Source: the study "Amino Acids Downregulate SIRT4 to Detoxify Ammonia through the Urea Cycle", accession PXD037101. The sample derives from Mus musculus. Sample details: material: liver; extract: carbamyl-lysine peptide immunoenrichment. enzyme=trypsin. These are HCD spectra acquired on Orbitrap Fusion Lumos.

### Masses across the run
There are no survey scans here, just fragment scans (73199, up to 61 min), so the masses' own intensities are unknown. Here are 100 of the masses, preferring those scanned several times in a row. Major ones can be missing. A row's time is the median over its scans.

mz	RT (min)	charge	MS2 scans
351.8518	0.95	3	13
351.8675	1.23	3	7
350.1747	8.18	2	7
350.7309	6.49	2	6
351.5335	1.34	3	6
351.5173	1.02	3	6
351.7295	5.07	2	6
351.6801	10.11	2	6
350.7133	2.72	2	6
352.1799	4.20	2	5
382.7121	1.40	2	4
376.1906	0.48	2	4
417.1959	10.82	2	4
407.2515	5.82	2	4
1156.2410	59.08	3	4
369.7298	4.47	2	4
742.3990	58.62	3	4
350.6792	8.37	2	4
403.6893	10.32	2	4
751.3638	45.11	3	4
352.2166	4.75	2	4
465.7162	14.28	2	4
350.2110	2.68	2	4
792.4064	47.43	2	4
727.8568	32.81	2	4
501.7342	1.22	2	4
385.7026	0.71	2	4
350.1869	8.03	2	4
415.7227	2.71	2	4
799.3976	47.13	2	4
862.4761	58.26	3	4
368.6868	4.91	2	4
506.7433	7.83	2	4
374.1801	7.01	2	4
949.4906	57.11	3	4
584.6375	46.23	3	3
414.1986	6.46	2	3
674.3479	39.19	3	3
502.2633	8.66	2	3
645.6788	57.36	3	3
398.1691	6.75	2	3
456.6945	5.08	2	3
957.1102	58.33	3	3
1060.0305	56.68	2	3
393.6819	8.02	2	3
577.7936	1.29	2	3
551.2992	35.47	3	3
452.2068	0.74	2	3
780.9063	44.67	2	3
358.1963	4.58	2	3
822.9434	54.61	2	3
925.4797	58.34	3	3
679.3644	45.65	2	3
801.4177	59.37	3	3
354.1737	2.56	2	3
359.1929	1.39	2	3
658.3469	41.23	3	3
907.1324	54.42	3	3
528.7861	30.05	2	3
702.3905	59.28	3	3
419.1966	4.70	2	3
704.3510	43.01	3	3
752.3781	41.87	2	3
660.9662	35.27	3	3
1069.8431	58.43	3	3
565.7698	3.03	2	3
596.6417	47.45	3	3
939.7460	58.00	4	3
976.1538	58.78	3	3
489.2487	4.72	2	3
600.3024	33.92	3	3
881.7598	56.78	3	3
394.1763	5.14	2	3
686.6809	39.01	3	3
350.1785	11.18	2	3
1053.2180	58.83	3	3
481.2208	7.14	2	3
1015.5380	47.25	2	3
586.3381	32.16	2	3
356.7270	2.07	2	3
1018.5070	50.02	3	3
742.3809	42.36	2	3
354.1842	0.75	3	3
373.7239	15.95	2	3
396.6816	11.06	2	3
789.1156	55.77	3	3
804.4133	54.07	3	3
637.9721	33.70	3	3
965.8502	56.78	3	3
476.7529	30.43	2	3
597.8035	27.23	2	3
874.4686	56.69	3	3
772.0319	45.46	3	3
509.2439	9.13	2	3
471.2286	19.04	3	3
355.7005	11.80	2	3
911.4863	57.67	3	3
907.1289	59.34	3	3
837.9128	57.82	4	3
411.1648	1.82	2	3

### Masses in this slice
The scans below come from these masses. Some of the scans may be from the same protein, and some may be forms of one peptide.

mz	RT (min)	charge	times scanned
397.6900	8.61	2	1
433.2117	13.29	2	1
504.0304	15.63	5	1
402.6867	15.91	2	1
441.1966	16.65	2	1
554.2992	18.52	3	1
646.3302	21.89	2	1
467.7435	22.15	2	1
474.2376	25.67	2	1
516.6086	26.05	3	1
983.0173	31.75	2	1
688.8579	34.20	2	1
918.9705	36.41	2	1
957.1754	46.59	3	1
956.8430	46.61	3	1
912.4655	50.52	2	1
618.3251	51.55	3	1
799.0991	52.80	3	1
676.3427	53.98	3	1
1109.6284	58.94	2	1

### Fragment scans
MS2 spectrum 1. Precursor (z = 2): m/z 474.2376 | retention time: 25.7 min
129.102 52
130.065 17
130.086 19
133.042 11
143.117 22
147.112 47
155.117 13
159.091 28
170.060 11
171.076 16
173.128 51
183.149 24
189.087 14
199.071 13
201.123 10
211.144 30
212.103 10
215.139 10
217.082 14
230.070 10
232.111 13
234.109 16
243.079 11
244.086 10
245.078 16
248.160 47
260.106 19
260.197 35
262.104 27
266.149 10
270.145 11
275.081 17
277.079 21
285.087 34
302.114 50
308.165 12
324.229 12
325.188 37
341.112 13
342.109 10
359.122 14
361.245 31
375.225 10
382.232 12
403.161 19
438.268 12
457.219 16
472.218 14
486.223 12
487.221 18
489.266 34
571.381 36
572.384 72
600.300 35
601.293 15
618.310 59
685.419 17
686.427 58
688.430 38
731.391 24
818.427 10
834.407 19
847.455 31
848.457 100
First choice: ESLENDLK
Reliability: high, 99%
From: Programmed cell death 6-interacting protein (Pdcd6ip, Q9WU78)
Matched peaks:
129.102	y1-H2O+
130.086	y1-NH3+
147.112	y1+
189.087	a2+
199.071	b2-H2O+
217.082	b2+
260.197	y2+
359.122	int END
375.225	y3+
489.266	y4+
600.300	y5-H2O+
618.310	y5+
731.391	y6+
818.427	y7+

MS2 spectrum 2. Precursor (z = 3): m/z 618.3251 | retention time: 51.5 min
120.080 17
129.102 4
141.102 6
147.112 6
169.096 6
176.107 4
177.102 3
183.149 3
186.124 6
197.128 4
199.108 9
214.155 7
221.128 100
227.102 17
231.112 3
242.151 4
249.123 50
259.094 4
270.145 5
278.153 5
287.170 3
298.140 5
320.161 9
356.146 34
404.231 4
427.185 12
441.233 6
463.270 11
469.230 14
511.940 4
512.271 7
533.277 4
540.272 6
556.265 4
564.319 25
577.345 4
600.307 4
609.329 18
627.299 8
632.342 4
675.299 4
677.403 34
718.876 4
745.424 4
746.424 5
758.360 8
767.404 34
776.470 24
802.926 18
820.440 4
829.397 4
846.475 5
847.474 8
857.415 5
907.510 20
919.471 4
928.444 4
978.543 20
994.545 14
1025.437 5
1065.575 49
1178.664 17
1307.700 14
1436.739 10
First choice: TFAPEEISAMVLTK[+57.0215]MK
Reliability: fairly high, 90%
From: Endoplasmic reticulum chaperone BiP (Hspa5, P20029)
Matched peaks:
120.080	Imm-F
129.102	y1-H2O+
141.102	int AP-CO
147.112	y1+
169.096	int AP
199.108	int PE-CO
221.128	a2+
227.102	int PE
231.112	b2-H2O+
249.123	b2+
259.094	int EE
278.153	y2+
287.170	int TK[+57.0215]
298.140	int APE
320.161	b3+
356.146	int PEE
427.185	int APEE
463.270	y3+
469.230	int PEEI
511.940	y13+++
512.271	y13+++ isotope
556.265	int PEEIS
564.319	y4+
627.299	int PEEISA
675.299	b6+
677.403	y5+
718.876	y12++
767.404	y13++
776.470	y6+
802.926	y14++
857.415	b8-H2O+
907.510	y7+
928.444	b9-H2O+
978.543	y8+
1065.575	y9+
1178.664	y10+
1307.700	y11+
1436.739	y12+

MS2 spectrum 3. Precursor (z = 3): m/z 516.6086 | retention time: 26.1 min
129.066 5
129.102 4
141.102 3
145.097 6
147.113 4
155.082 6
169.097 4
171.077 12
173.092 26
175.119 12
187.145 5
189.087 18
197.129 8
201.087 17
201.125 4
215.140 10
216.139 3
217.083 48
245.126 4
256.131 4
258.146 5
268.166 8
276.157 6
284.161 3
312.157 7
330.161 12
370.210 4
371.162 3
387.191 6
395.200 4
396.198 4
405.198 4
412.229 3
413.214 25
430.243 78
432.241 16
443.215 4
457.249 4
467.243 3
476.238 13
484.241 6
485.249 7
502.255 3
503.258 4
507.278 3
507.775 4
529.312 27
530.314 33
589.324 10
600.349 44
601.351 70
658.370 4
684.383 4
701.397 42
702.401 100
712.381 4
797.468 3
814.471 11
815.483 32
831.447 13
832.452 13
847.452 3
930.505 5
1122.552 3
First choice: none found

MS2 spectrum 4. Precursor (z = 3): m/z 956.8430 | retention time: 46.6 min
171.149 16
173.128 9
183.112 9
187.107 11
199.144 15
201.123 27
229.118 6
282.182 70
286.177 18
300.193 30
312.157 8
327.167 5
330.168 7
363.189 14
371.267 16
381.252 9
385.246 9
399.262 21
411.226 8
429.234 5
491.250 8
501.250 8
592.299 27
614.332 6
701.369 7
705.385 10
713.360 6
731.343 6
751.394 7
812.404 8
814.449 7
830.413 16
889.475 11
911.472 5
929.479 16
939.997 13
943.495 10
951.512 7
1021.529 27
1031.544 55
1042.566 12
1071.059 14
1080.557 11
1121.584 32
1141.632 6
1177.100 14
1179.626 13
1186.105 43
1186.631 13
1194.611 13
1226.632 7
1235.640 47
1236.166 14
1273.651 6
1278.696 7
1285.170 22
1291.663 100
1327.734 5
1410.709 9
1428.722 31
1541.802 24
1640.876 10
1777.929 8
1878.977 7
First choice: ISVVVETVYTHVLHPYPTQITQSEK
Reliability: high, 99%
From: Dolichyl-diphosphooligosaccharide--protein glycosyltransferase subunit 1 (Rpn1, Q91YQ5)
Matched peaks:
171.149	int VV-CO
173.128	a2+
183.112	b2-H2O+
187.107	int SV
199.144	int VV
201.123	b2+
229.118	int VE
282.182	b3-H2O+
286.177	int SVV
300.193	b3+
312.157	int VET-H2O
327.167	int PTQ
330.168	int VET
363.189	y3+
371.267	a4+
381.252	b4-H2O+
385.246	int SVVV
399.262	b4+
429.234	int VVET
491.250	y4+
501.250	int VYTH
592.299	y5+
705.385	y6+
889.475	y15++
939.997	y16++
1021.529	y17++
1031.544	y9+
1071.059	y18++
1121.584	y19++
1177.100	y20-H2O++
1186.105	y20++
1194.611	y10+
1226.632	y21-H2O++
1235.640	y21++
1273.651	y11-H2O+
1285.170	y22++
1291.663	y11+
1327.734	b12+
1410.709	y12-H2O+
1428.722	y12+
1541.802	y13+
1640.876	y14+
1777.929	y15+
1878.977	y16+

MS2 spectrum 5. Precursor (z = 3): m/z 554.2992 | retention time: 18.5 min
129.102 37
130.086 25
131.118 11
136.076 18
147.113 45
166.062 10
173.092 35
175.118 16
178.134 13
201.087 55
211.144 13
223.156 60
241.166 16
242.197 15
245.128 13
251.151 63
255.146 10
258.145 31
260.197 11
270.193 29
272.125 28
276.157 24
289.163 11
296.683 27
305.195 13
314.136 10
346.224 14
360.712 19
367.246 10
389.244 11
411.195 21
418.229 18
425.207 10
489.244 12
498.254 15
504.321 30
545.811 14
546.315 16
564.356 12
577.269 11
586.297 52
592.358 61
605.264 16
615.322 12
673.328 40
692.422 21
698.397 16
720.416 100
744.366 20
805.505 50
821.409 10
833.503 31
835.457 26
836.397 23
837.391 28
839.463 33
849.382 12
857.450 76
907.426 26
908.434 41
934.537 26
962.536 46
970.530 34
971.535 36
First choice: no reliable match
Several fragments fit a peptide of similar m/z: RLPPQQIEK [z=2] - y1+ 147.113, b2+ 270.193, y2+ 276.157, b3+ 367.246, b5+ 592.358, b6+ 720.416, b7+ 833.503, y7+ 839.463, b8+ 962.536

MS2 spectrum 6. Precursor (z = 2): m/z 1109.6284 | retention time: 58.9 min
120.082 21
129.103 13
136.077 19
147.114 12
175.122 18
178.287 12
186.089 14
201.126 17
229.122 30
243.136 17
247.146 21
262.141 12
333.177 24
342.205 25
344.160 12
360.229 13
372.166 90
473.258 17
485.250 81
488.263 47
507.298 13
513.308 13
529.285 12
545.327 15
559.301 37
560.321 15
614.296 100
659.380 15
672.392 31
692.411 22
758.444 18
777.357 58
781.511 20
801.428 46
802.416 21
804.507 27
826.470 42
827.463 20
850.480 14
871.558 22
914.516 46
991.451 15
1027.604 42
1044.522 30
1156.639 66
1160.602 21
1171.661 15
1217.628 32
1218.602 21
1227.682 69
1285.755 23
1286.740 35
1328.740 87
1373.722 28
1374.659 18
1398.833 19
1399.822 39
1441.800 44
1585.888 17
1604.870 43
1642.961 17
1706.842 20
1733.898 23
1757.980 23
First choice: no peptide assigned

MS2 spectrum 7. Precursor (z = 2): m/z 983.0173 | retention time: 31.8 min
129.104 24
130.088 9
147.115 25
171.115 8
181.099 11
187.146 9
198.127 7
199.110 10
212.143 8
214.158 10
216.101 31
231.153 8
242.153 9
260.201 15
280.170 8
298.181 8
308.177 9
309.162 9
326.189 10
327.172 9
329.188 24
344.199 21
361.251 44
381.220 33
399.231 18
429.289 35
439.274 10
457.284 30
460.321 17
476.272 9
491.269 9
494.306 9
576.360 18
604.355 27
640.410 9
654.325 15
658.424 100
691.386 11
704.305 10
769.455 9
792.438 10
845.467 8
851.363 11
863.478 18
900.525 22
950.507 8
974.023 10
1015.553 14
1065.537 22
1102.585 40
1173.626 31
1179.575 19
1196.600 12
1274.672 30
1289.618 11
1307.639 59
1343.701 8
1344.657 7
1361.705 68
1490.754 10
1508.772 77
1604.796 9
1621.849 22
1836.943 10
First choice: KSQIFSTASDNQPTVTIK
Reliability: high, 99%
From: Endoplasmic reticulum chaperone BiP (Hspa5, P20029)
Matched peaks:
129.104	y1-H2O+
130.088	y1-NH3+
147.115	y1+
198.127	b2-H2O+
199.110	b2-NH3+
214.158	int QI-CO
216.101	int SQ
242.153	int QI
260.201	y2+
280.170	int PTV-H2O
298.181	int PTV
326.189	b3-H2O+
327.172	b3-NH3+
329.188	int SQI
344.199	b3+
361.251	y3+
399.231	int PTVT
429.289	a4+
439.274	b4-H2O+
457.284	b4+
460.321	y4+
576.360	a5+
604.355	b5+
640.410	y6-H2O+
654.325	b12++
658.424	y6+
691.386	b6+
769.455	y7-NH3+
792.438	b7+
845.467	b8-H2O+
863.478	b8+
900.525	y8+
950.507	b9+
974.023	precursor-H2O++
1015.553	y9+
1065.537	b10+
1102.585	y10+
1173.626	y11+
1179.575	b11+
1274.672	y12+
1289.618	b12-H2O+
1307.639	b12+
1343.701	y13-H2O+
1344.657	y13-NH3+
1361.705	y13+
1490.754	y14-H2O+
1508.772	y14+
1604.796	b15+
1621.849	y15+
1836.943	y17+

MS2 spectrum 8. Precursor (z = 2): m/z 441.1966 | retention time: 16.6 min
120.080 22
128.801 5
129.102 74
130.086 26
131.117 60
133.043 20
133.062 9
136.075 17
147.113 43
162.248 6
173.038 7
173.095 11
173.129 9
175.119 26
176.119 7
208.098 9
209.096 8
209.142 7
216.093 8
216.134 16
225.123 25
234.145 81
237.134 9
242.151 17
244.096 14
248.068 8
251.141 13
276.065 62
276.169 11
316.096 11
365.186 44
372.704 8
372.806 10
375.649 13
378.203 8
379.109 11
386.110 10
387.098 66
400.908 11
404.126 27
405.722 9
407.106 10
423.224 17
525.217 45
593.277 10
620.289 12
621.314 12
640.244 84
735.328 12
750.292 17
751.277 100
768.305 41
First choice: LQDC[+57.0215]MSK
Reliability: high, 99%
From: Glutaminase liver isoform, mitochondrial (Gls2, Q571F8)
Matched peaks:
129.102	y1-H2O+
130.086	y1-NH3+
133.043	Imm-C(cam)
147.113	y1+
216.134	y2-H2O+
225.123	b2-NH3+
234.145	y2+
242.151	b2+
276.065	int DC[+57.0215]
365.186	y3+
375.649	y6-H2O++
379.109	int C[+57.0215]MS
404.126	int QDC[+57.0215]
407.106	int DC[+57.0215]M
525.217	y4+
640.244	y5+
750.292	y6-H2O+
751.277	y6-NH3+
768.305	y6+

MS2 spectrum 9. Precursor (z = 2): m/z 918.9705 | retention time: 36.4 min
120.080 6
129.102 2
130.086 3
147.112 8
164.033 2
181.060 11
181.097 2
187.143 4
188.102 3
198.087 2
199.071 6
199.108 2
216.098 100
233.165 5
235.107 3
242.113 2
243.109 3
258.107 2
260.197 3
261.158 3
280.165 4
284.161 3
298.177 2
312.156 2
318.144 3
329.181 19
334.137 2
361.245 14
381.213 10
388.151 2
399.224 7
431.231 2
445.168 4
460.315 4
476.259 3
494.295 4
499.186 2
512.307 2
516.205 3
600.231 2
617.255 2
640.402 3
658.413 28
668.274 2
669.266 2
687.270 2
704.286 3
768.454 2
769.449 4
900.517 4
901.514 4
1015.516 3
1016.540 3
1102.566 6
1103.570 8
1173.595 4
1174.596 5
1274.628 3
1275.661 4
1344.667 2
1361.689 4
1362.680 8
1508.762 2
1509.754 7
Compared with scan 7, this peptide measures about 128.09 Da lighter. Shared peaks include scan 7's y2+, y3+, y4+, y6+, y8+, y10+, y13+ and y14+. Shifted by that mass: scan 7's b4+ to 329.181 (b3+ here).
First choice: SQIFSTASDNQPTVTIK
Reliability: high, 99%
From: Endoplasmic reticulum chaperone BiP (Hspa5, P20029)
Matched peaks:
120.080	Imm-F
129.102	y1-H2O+
130.086	y1-NH3+
147.112	y1+
181.097	int PT-H2O
188.102	a2+
198.087	b2-H2O+
199.071	b2-NH3+
199.108	int PT
216.098	b2+
233.165	int IF-CO
235.107	int FS
243.109	int NQ
260.197	y2+
261.158	int IF
280.165	int PTV-H2O
298.177	int PTV
312.156	b3-NH3+
329.181	b3+
361.245	y3+
399.224	int PTVT
445.168	int SDNQ
460.315	y4+
512.307	int PTVTI
640.402	y6-H2O+
658.413	y6+
768.454	y7-H2O+
769.449	y7-NH3+
900.517	y8+
901.514	y8+ isotope
1102.566	y10+
1173.595	y11+
1174.596	y11+ isotope
1344.667	y13-NH3+
1361.689	y13+
1508.762	y14+

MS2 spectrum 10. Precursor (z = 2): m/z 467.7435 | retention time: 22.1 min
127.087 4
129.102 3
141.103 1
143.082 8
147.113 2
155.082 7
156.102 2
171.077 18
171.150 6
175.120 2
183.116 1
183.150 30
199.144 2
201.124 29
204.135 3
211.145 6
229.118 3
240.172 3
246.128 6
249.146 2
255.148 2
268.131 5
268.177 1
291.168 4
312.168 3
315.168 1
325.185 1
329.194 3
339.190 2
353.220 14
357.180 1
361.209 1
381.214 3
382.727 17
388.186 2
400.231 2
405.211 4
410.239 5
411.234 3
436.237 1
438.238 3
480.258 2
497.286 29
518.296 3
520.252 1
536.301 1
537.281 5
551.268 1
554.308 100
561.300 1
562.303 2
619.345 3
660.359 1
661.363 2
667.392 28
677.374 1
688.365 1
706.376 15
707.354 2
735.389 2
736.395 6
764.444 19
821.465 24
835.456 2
First choice: DISTLNSGK
Reliability: fairly high, 90%
From: Dolichyl-diphosphooligosaccharide--protein glycosyltransferase subunit 1 (Rpn1, Q91YQ5)
Matched peaks:
129.102	y1-H2O+
147.113	y1+
201.124	a2+
204.135	y2+
229.118	b2+
291.168	y3+
388.186	y4-NH3+
405.211	y4+
410.239	y8++
518.296	y5+
619.345	y6+
688.365	y7-H2O+
706.376	y7+

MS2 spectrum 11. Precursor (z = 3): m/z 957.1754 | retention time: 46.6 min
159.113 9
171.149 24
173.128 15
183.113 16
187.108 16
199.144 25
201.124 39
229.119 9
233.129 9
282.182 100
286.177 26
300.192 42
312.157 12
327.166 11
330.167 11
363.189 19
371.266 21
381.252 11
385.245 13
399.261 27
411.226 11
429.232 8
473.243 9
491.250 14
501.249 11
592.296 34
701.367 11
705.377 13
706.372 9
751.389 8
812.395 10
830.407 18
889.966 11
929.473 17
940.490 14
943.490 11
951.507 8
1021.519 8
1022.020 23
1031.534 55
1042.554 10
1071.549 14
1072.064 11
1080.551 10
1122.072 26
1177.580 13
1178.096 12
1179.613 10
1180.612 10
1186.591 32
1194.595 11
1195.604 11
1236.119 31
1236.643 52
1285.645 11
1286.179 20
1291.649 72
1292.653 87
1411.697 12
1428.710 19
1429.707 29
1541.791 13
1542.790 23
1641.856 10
First choice: unidentified

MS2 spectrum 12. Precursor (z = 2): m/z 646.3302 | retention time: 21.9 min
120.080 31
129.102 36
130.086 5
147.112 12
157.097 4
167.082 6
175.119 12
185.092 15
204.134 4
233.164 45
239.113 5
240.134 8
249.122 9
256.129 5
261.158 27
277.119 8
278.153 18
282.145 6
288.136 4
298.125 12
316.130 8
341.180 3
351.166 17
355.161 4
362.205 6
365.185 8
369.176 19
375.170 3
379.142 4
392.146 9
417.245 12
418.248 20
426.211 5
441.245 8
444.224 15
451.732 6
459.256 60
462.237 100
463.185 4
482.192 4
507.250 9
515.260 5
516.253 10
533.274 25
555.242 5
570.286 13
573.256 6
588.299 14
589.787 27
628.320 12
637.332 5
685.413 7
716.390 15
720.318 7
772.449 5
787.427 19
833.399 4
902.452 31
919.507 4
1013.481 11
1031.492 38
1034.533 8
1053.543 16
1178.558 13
First choice: IFEDAKEPTGGK
Reliability: high, 99%
From: Glutaminase liver isoform, mitochondrial (Gls2, Q571F8)
Matched peaks:
120.080	Imm-F
129.102	y1-H2O+
130.086	y1-NH3+
147.112	y1+
204.134	y2+
233.164	a2+
249.122	int FE-CO
256.129	int PTG
261.158	b2+
277.119	int FE
362.205	y4+
392.146	int FED
441.245	y5-H2O+
451.732	y9++
459.256	y5+
507.250	b9-H2O++
516.253	b9++
570.286	y6-H2O+
588.299	y6+
589.787	y11++
637.332	precursor-H2O++
716.390	y7+
787.427	y8+
833.399	b7+
902.452	y9+
1013.481	b9-H2O+
1031.492	b9+
1178.558	y11+

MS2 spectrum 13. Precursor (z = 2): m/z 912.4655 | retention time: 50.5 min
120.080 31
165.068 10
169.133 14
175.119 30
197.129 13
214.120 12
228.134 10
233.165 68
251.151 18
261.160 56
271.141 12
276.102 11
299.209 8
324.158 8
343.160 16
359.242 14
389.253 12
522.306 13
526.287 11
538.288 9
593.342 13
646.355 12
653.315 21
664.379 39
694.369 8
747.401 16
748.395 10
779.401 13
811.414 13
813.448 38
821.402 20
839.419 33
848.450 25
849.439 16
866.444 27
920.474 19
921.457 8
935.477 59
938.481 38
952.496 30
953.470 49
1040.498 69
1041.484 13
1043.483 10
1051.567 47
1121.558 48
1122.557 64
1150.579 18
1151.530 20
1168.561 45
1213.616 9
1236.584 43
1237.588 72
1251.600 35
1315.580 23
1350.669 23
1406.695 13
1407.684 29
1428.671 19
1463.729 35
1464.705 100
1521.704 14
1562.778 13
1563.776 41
First choice: not identified

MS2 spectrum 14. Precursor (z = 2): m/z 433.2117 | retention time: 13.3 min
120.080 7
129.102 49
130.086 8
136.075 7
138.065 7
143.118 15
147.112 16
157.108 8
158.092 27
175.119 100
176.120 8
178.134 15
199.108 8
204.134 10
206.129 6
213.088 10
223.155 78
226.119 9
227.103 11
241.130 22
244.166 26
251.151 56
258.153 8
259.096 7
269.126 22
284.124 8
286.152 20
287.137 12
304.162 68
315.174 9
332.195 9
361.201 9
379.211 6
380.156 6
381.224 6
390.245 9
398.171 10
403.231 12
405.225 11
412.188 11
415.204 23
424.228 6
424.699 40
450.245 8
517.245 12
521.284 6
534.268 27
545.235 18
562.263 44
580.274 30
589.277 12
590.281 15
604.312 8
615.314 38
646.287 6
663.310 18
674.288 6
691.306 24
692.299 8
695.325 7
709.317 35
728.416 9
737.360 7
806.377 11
First choice: no confident match

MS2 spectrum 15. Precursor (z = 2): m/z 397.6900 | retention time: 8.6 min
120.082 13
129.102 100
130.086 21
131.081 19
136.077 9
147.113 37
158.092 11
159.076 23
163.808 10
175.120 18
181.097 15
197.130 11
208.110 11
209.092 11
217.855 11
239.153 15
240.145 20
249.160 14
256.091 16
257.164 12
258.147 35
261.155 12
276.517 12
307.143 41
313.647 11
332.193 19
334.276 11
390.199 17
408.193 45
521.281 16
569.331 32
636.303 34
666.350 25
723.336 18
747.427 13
First choice: ASDLTC[+57.0215]K
Reliability: high, 99%
From: Probable proline--tRNA ligase, mitochondrial (Pars2, Q8CFI5)
Matched peaks:
129.102	y1-H2O+
130.086	y1-NH3+
131.081	a2+
147.113	y1+
159.076	b2+
256.091	b3-H2O+
307.143	y2+
408.193	y3+
521.281	y4+
636.303	y5+
723.336	y6+

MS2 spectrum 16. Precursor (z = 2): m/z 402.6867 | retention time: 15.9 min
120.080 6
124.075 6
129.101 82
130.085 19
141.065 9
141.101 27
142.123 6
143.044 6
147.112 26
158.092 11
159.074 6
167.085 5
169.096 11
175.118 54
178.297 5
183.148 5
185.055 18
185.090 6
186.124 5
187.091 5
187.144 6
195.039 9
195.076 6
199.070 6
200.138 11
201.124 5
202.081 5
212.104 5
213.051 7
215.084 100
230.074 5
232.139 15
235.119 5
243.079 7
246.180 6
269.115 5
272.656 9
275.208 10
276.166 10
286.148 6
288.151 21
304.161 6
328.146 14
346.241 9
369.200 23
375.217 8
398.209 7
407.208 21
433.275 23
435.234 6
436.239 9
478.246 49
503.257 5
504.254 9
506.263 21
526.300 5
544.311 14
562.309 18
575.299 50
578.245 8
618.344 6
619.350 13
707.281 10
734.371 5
First choice: DNPAMTR
Reliability: high, 98%
From: Histidine--tRNA ligase, cytoplasmic (Hars1, Q61035)
Matched peaks:
158.092	y1-NH3+
175.118	y1+
202.081	a2+
213.051	b2-NH3+
230.074	b2+
276.166	y2+
288.151	y5++
407.208	y3+
478.246	y4+
575.299	y5+

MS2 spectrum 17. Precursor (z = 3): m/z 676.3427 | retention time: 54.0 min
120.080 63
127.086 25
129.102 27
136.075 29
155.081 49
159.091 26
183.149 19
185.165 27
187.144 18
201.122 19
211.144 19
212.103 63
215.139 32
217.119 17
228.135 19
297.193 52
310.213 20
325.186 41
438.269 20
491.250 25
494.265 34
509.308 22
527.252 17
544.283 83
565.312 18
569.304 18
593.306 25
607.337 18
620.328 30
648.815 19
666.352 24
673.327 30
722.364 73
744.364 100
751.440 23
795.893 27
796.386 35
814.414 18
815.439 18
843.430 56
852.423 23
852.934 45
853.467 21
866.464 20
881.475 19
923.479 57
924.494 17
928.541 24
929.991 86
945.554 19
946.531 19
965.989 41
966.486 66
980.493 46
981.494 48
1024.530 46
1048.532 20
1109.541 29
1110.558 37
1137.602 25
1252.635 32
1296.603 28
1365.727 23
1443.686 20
First choice: PGGLLFFWEHVAEPQGSR
Reliability: high, 99%
From: Thiol S-methyltransferase TMT1B (Tmt1b, Q9DD20)
Matched peaks:
120.080	Imm-F
127.086	a2+
155.081	b2+
159.091	Imm-W
212.103	b3+
228.135	int GGL
297.193	a4+
325.186	b4+
438.269	b5+
527.252	y5-NH3+
544.283	y5+
673.327	y6+
744.364	y7+
843.430	y8+
980.493	y9+
981.494	y9+ isotope
1109.541	y10+

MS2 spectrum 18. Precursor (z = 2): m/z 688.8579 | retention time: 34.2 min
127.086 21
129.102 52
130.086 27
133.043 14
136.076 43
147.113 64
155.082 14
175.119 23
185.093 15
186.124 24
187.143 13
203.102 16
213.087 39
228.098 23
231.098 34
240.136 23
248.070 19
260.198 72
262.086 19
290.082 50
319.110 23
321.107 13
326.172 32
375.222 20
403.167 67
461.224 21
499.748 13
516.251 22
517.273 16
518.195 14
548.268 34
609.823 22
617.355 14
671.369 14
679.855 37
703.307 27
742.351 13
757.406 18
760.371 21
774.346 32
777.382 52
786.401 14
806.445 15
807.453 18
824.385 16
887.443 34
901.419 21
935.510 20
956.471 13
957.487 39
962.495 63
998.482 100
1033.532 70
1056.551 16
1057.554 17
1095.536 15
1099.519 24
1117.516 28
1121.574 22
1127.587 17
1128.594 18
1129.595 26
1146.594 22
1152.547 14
First choice: ETIAK[+57.0215]C[+57.0215]IEDLK
Reliability: fairly high, 90%
From: ATP synthase peripheral stalk subunit b, mitochondrial (Atp5pb, Q9CQQ7)
Matched peaks:
129.102	y1-H2O+
130.086	y1-NH3+
133.043	Imm-C(cam)
147.113	y1+
203.102	a2+
213.087	b2-H2O+
231.098	b2+
260.198	y2+
326.172	b3-H2O+
375.222	y3+
403.167	int C[+57.0215]IE
517.273	y8++
518.195	int C[+57.0215]IED
617.355	y5+
679.855	precursor-H2O++
742.351	b6-H2O+
760.371	b6+
777.382	y6+
962.495	y7+
1033.532	y8+
1099.519	b9-H2O+
1117.516	b9+
1128.594	y9-H2O+
1129.595	y9-NH3+

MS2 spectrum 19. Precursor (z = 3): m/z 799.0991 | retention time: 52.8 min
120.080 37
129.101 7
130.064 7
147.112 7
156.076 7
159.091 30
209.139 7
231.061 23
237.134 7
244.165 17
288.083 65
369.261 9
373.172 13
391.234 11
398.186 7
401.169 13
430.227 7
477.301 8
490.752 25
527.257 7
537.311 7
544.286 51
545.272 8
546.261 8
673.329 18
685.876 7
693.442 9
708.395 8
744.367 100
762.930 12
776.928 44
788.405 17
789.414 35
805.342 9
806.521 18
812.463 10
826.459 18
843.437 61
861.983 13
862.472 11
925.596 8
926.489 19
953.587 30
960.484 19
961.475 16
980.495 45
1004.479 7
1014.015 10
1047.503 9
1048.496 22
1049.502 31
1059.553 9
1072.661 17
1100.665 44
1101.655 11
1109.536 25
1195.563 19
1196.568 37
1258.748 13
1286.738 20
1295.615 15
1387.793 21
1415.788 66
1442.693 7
Compared with scan 17, the neutral mass is about 368.27 Da heavier. The peaks in common include that scan's y5+, y6+, y7+, y8+, y9+ and y10+. Shifted by that mass: scan 17's b4+ to 693.442 (b7+ here), b5+ to 806.521 (b8+ here).
First choice: VLRPGGLLFFWEHVAEPQGSR
Reliability: fairly high, 90%
From: Thiol S-methyltransferase TMT1B (Tmt1b, Q9DD20)
Matched peaks:
120.080	Imm-F
159.091	Imm-W
209.139	int HV-CO
237.134	int HV
369.261	b3+
477.301	b9++
490.752	y9++
527.257	y5-NH3+
544.286	y5+
546.261	y10-H2O++
673.329	y6+
693.442	b7+
708.395	b12++
744.367	y7+
776.928	b13++
806.521	b8+
826.459	b14++
843.437	y8+
861.983	b15++
925.596	a9+
953.587	b9+
980.495	y9+
1014.015	y18++
1100.665	b10+
1109.536	y10+
1258.748	a11+
1286.738	b11+
1295.615	y11+
1387.793	a12+
1415.788	b12+
1442.693	y12+

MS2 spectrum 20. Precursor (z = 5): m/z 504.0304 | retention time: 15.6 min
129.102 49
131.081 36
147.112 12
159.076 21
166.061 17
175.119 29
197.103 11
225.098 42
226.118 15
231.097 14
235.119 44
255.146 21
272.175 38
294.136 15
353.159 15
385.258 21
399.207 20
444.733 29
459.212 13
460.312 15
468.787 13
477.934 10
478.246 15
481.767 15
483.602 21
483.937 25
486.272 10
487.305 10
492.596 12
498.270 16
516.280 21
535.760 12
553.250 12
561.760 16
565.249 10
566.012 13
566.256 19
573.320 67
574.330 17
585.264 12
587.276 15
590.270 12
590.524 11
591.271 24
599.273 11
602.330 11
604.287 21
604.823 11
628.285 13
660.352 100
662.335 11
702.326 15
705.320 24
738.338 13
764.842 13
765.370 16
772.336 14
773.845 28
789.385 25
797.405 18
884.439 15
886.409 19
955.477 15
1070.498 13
First choice: GTPHSHQPQHSDHDASHSGMLPR
Reliability: high, 99%
From: Glutaminase liver isoform, mitochondrial (Gls2, Q571F8)
Matched peaks:
131.081	a2+
159.076	b2+
175.119	y1+
197.103	int HS-CO
225.098	int HS
226.118	int QP
235.119	int PH
255.146	y2-NH3+
272.175	y2+
353.159	int SHQ
385.258	y3+
399.207	y7++
459.212	int PHSH
478.246	y9++
535.760	y10++
573.320	y5+
591.271	y16+++
599.273	b6-H2O+
604.287	y11++
660.352	y6+
705.320	y13++
764.842	y14-H2O++
772.336	b14-H2O++
773.845	y14++
797.405	y7+
884.439	y8+
886.409	y16++
955.477	y9+
1070.498	y10+

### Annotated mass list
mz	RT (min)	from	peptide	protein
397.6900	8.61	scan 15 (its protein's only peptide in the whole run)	ASDLTC[+57.0215]K	Pars2 (rests on one peptide)
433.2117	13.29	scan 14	unknown	-
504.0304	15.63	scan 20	GTPHSHQPQHSDHDASHSGMLPR	Gls2
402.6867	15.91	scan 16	DNPAMTR	Hars1
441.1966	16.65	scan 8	LQDC[+57.0215]MSK	Gls2
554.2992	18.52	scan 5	unknown	-
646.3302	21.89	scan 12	IFEDAKEPTGGK	Gls2
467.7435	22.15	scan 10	DISTLNSGK	Rpn1
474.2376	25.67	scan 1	ESLENDLK	Pdcd6ip
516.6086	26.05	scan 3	unknown	-
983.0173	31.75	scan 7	KSQIFSTASDNQPTVTIK	Hspa5
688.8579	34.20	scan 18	ETIAK[+57.0215]C[+57.0215]IEDLK	Atp5pb
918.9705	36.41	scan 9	SQIFSTASDNQPTVTIK	Hspa5
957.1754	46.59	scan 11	unknown	-
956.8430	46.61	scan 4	ISVVVETVYTHVLHPYPTQITQSEK	Rpn1
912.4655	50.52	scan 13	unknown	-
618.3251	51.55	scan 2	TFAPEEISAMVLTK[+57.0215]MK	Hspa5
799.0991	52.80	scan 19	VLRPGGLLFFWEHVAEPQGSR	Tmt1b
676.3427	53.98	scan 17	PGGLLFFWEHVAEPQGSR	Tmt1b
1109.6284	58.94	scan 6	unknown	-

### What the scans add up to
- Scans 2, 7 and 9: 3 peptides of Endoplasmic reticulum chaperone BiP (Hspa5, P20029). These scans cover residues 140-155 and 448-465 of its 655 residues.
- Scans 4 and 10: 2 peptides of Dolichyl-diphosphooligosaccharide--protein glycosyltransferase subunit 1 (Rpn1, Q91YQ5). These scans cover residues 128-152 and 509-517 of its 608 residues.
- Scans 8, 12 and 20: 3 peptides of Glutaminase liver isoform, mitochondrial (Gls2, Q571F8). These scans cover residues 49-71, 108-114 and 167-178 of its 602 residues.
- Scans 17 and 19: 2 peptides of Thiol S-methyltransferase TMT1B (Tmt1b, Q9DD20). These scans cover residues 163-183 of its 244 residues.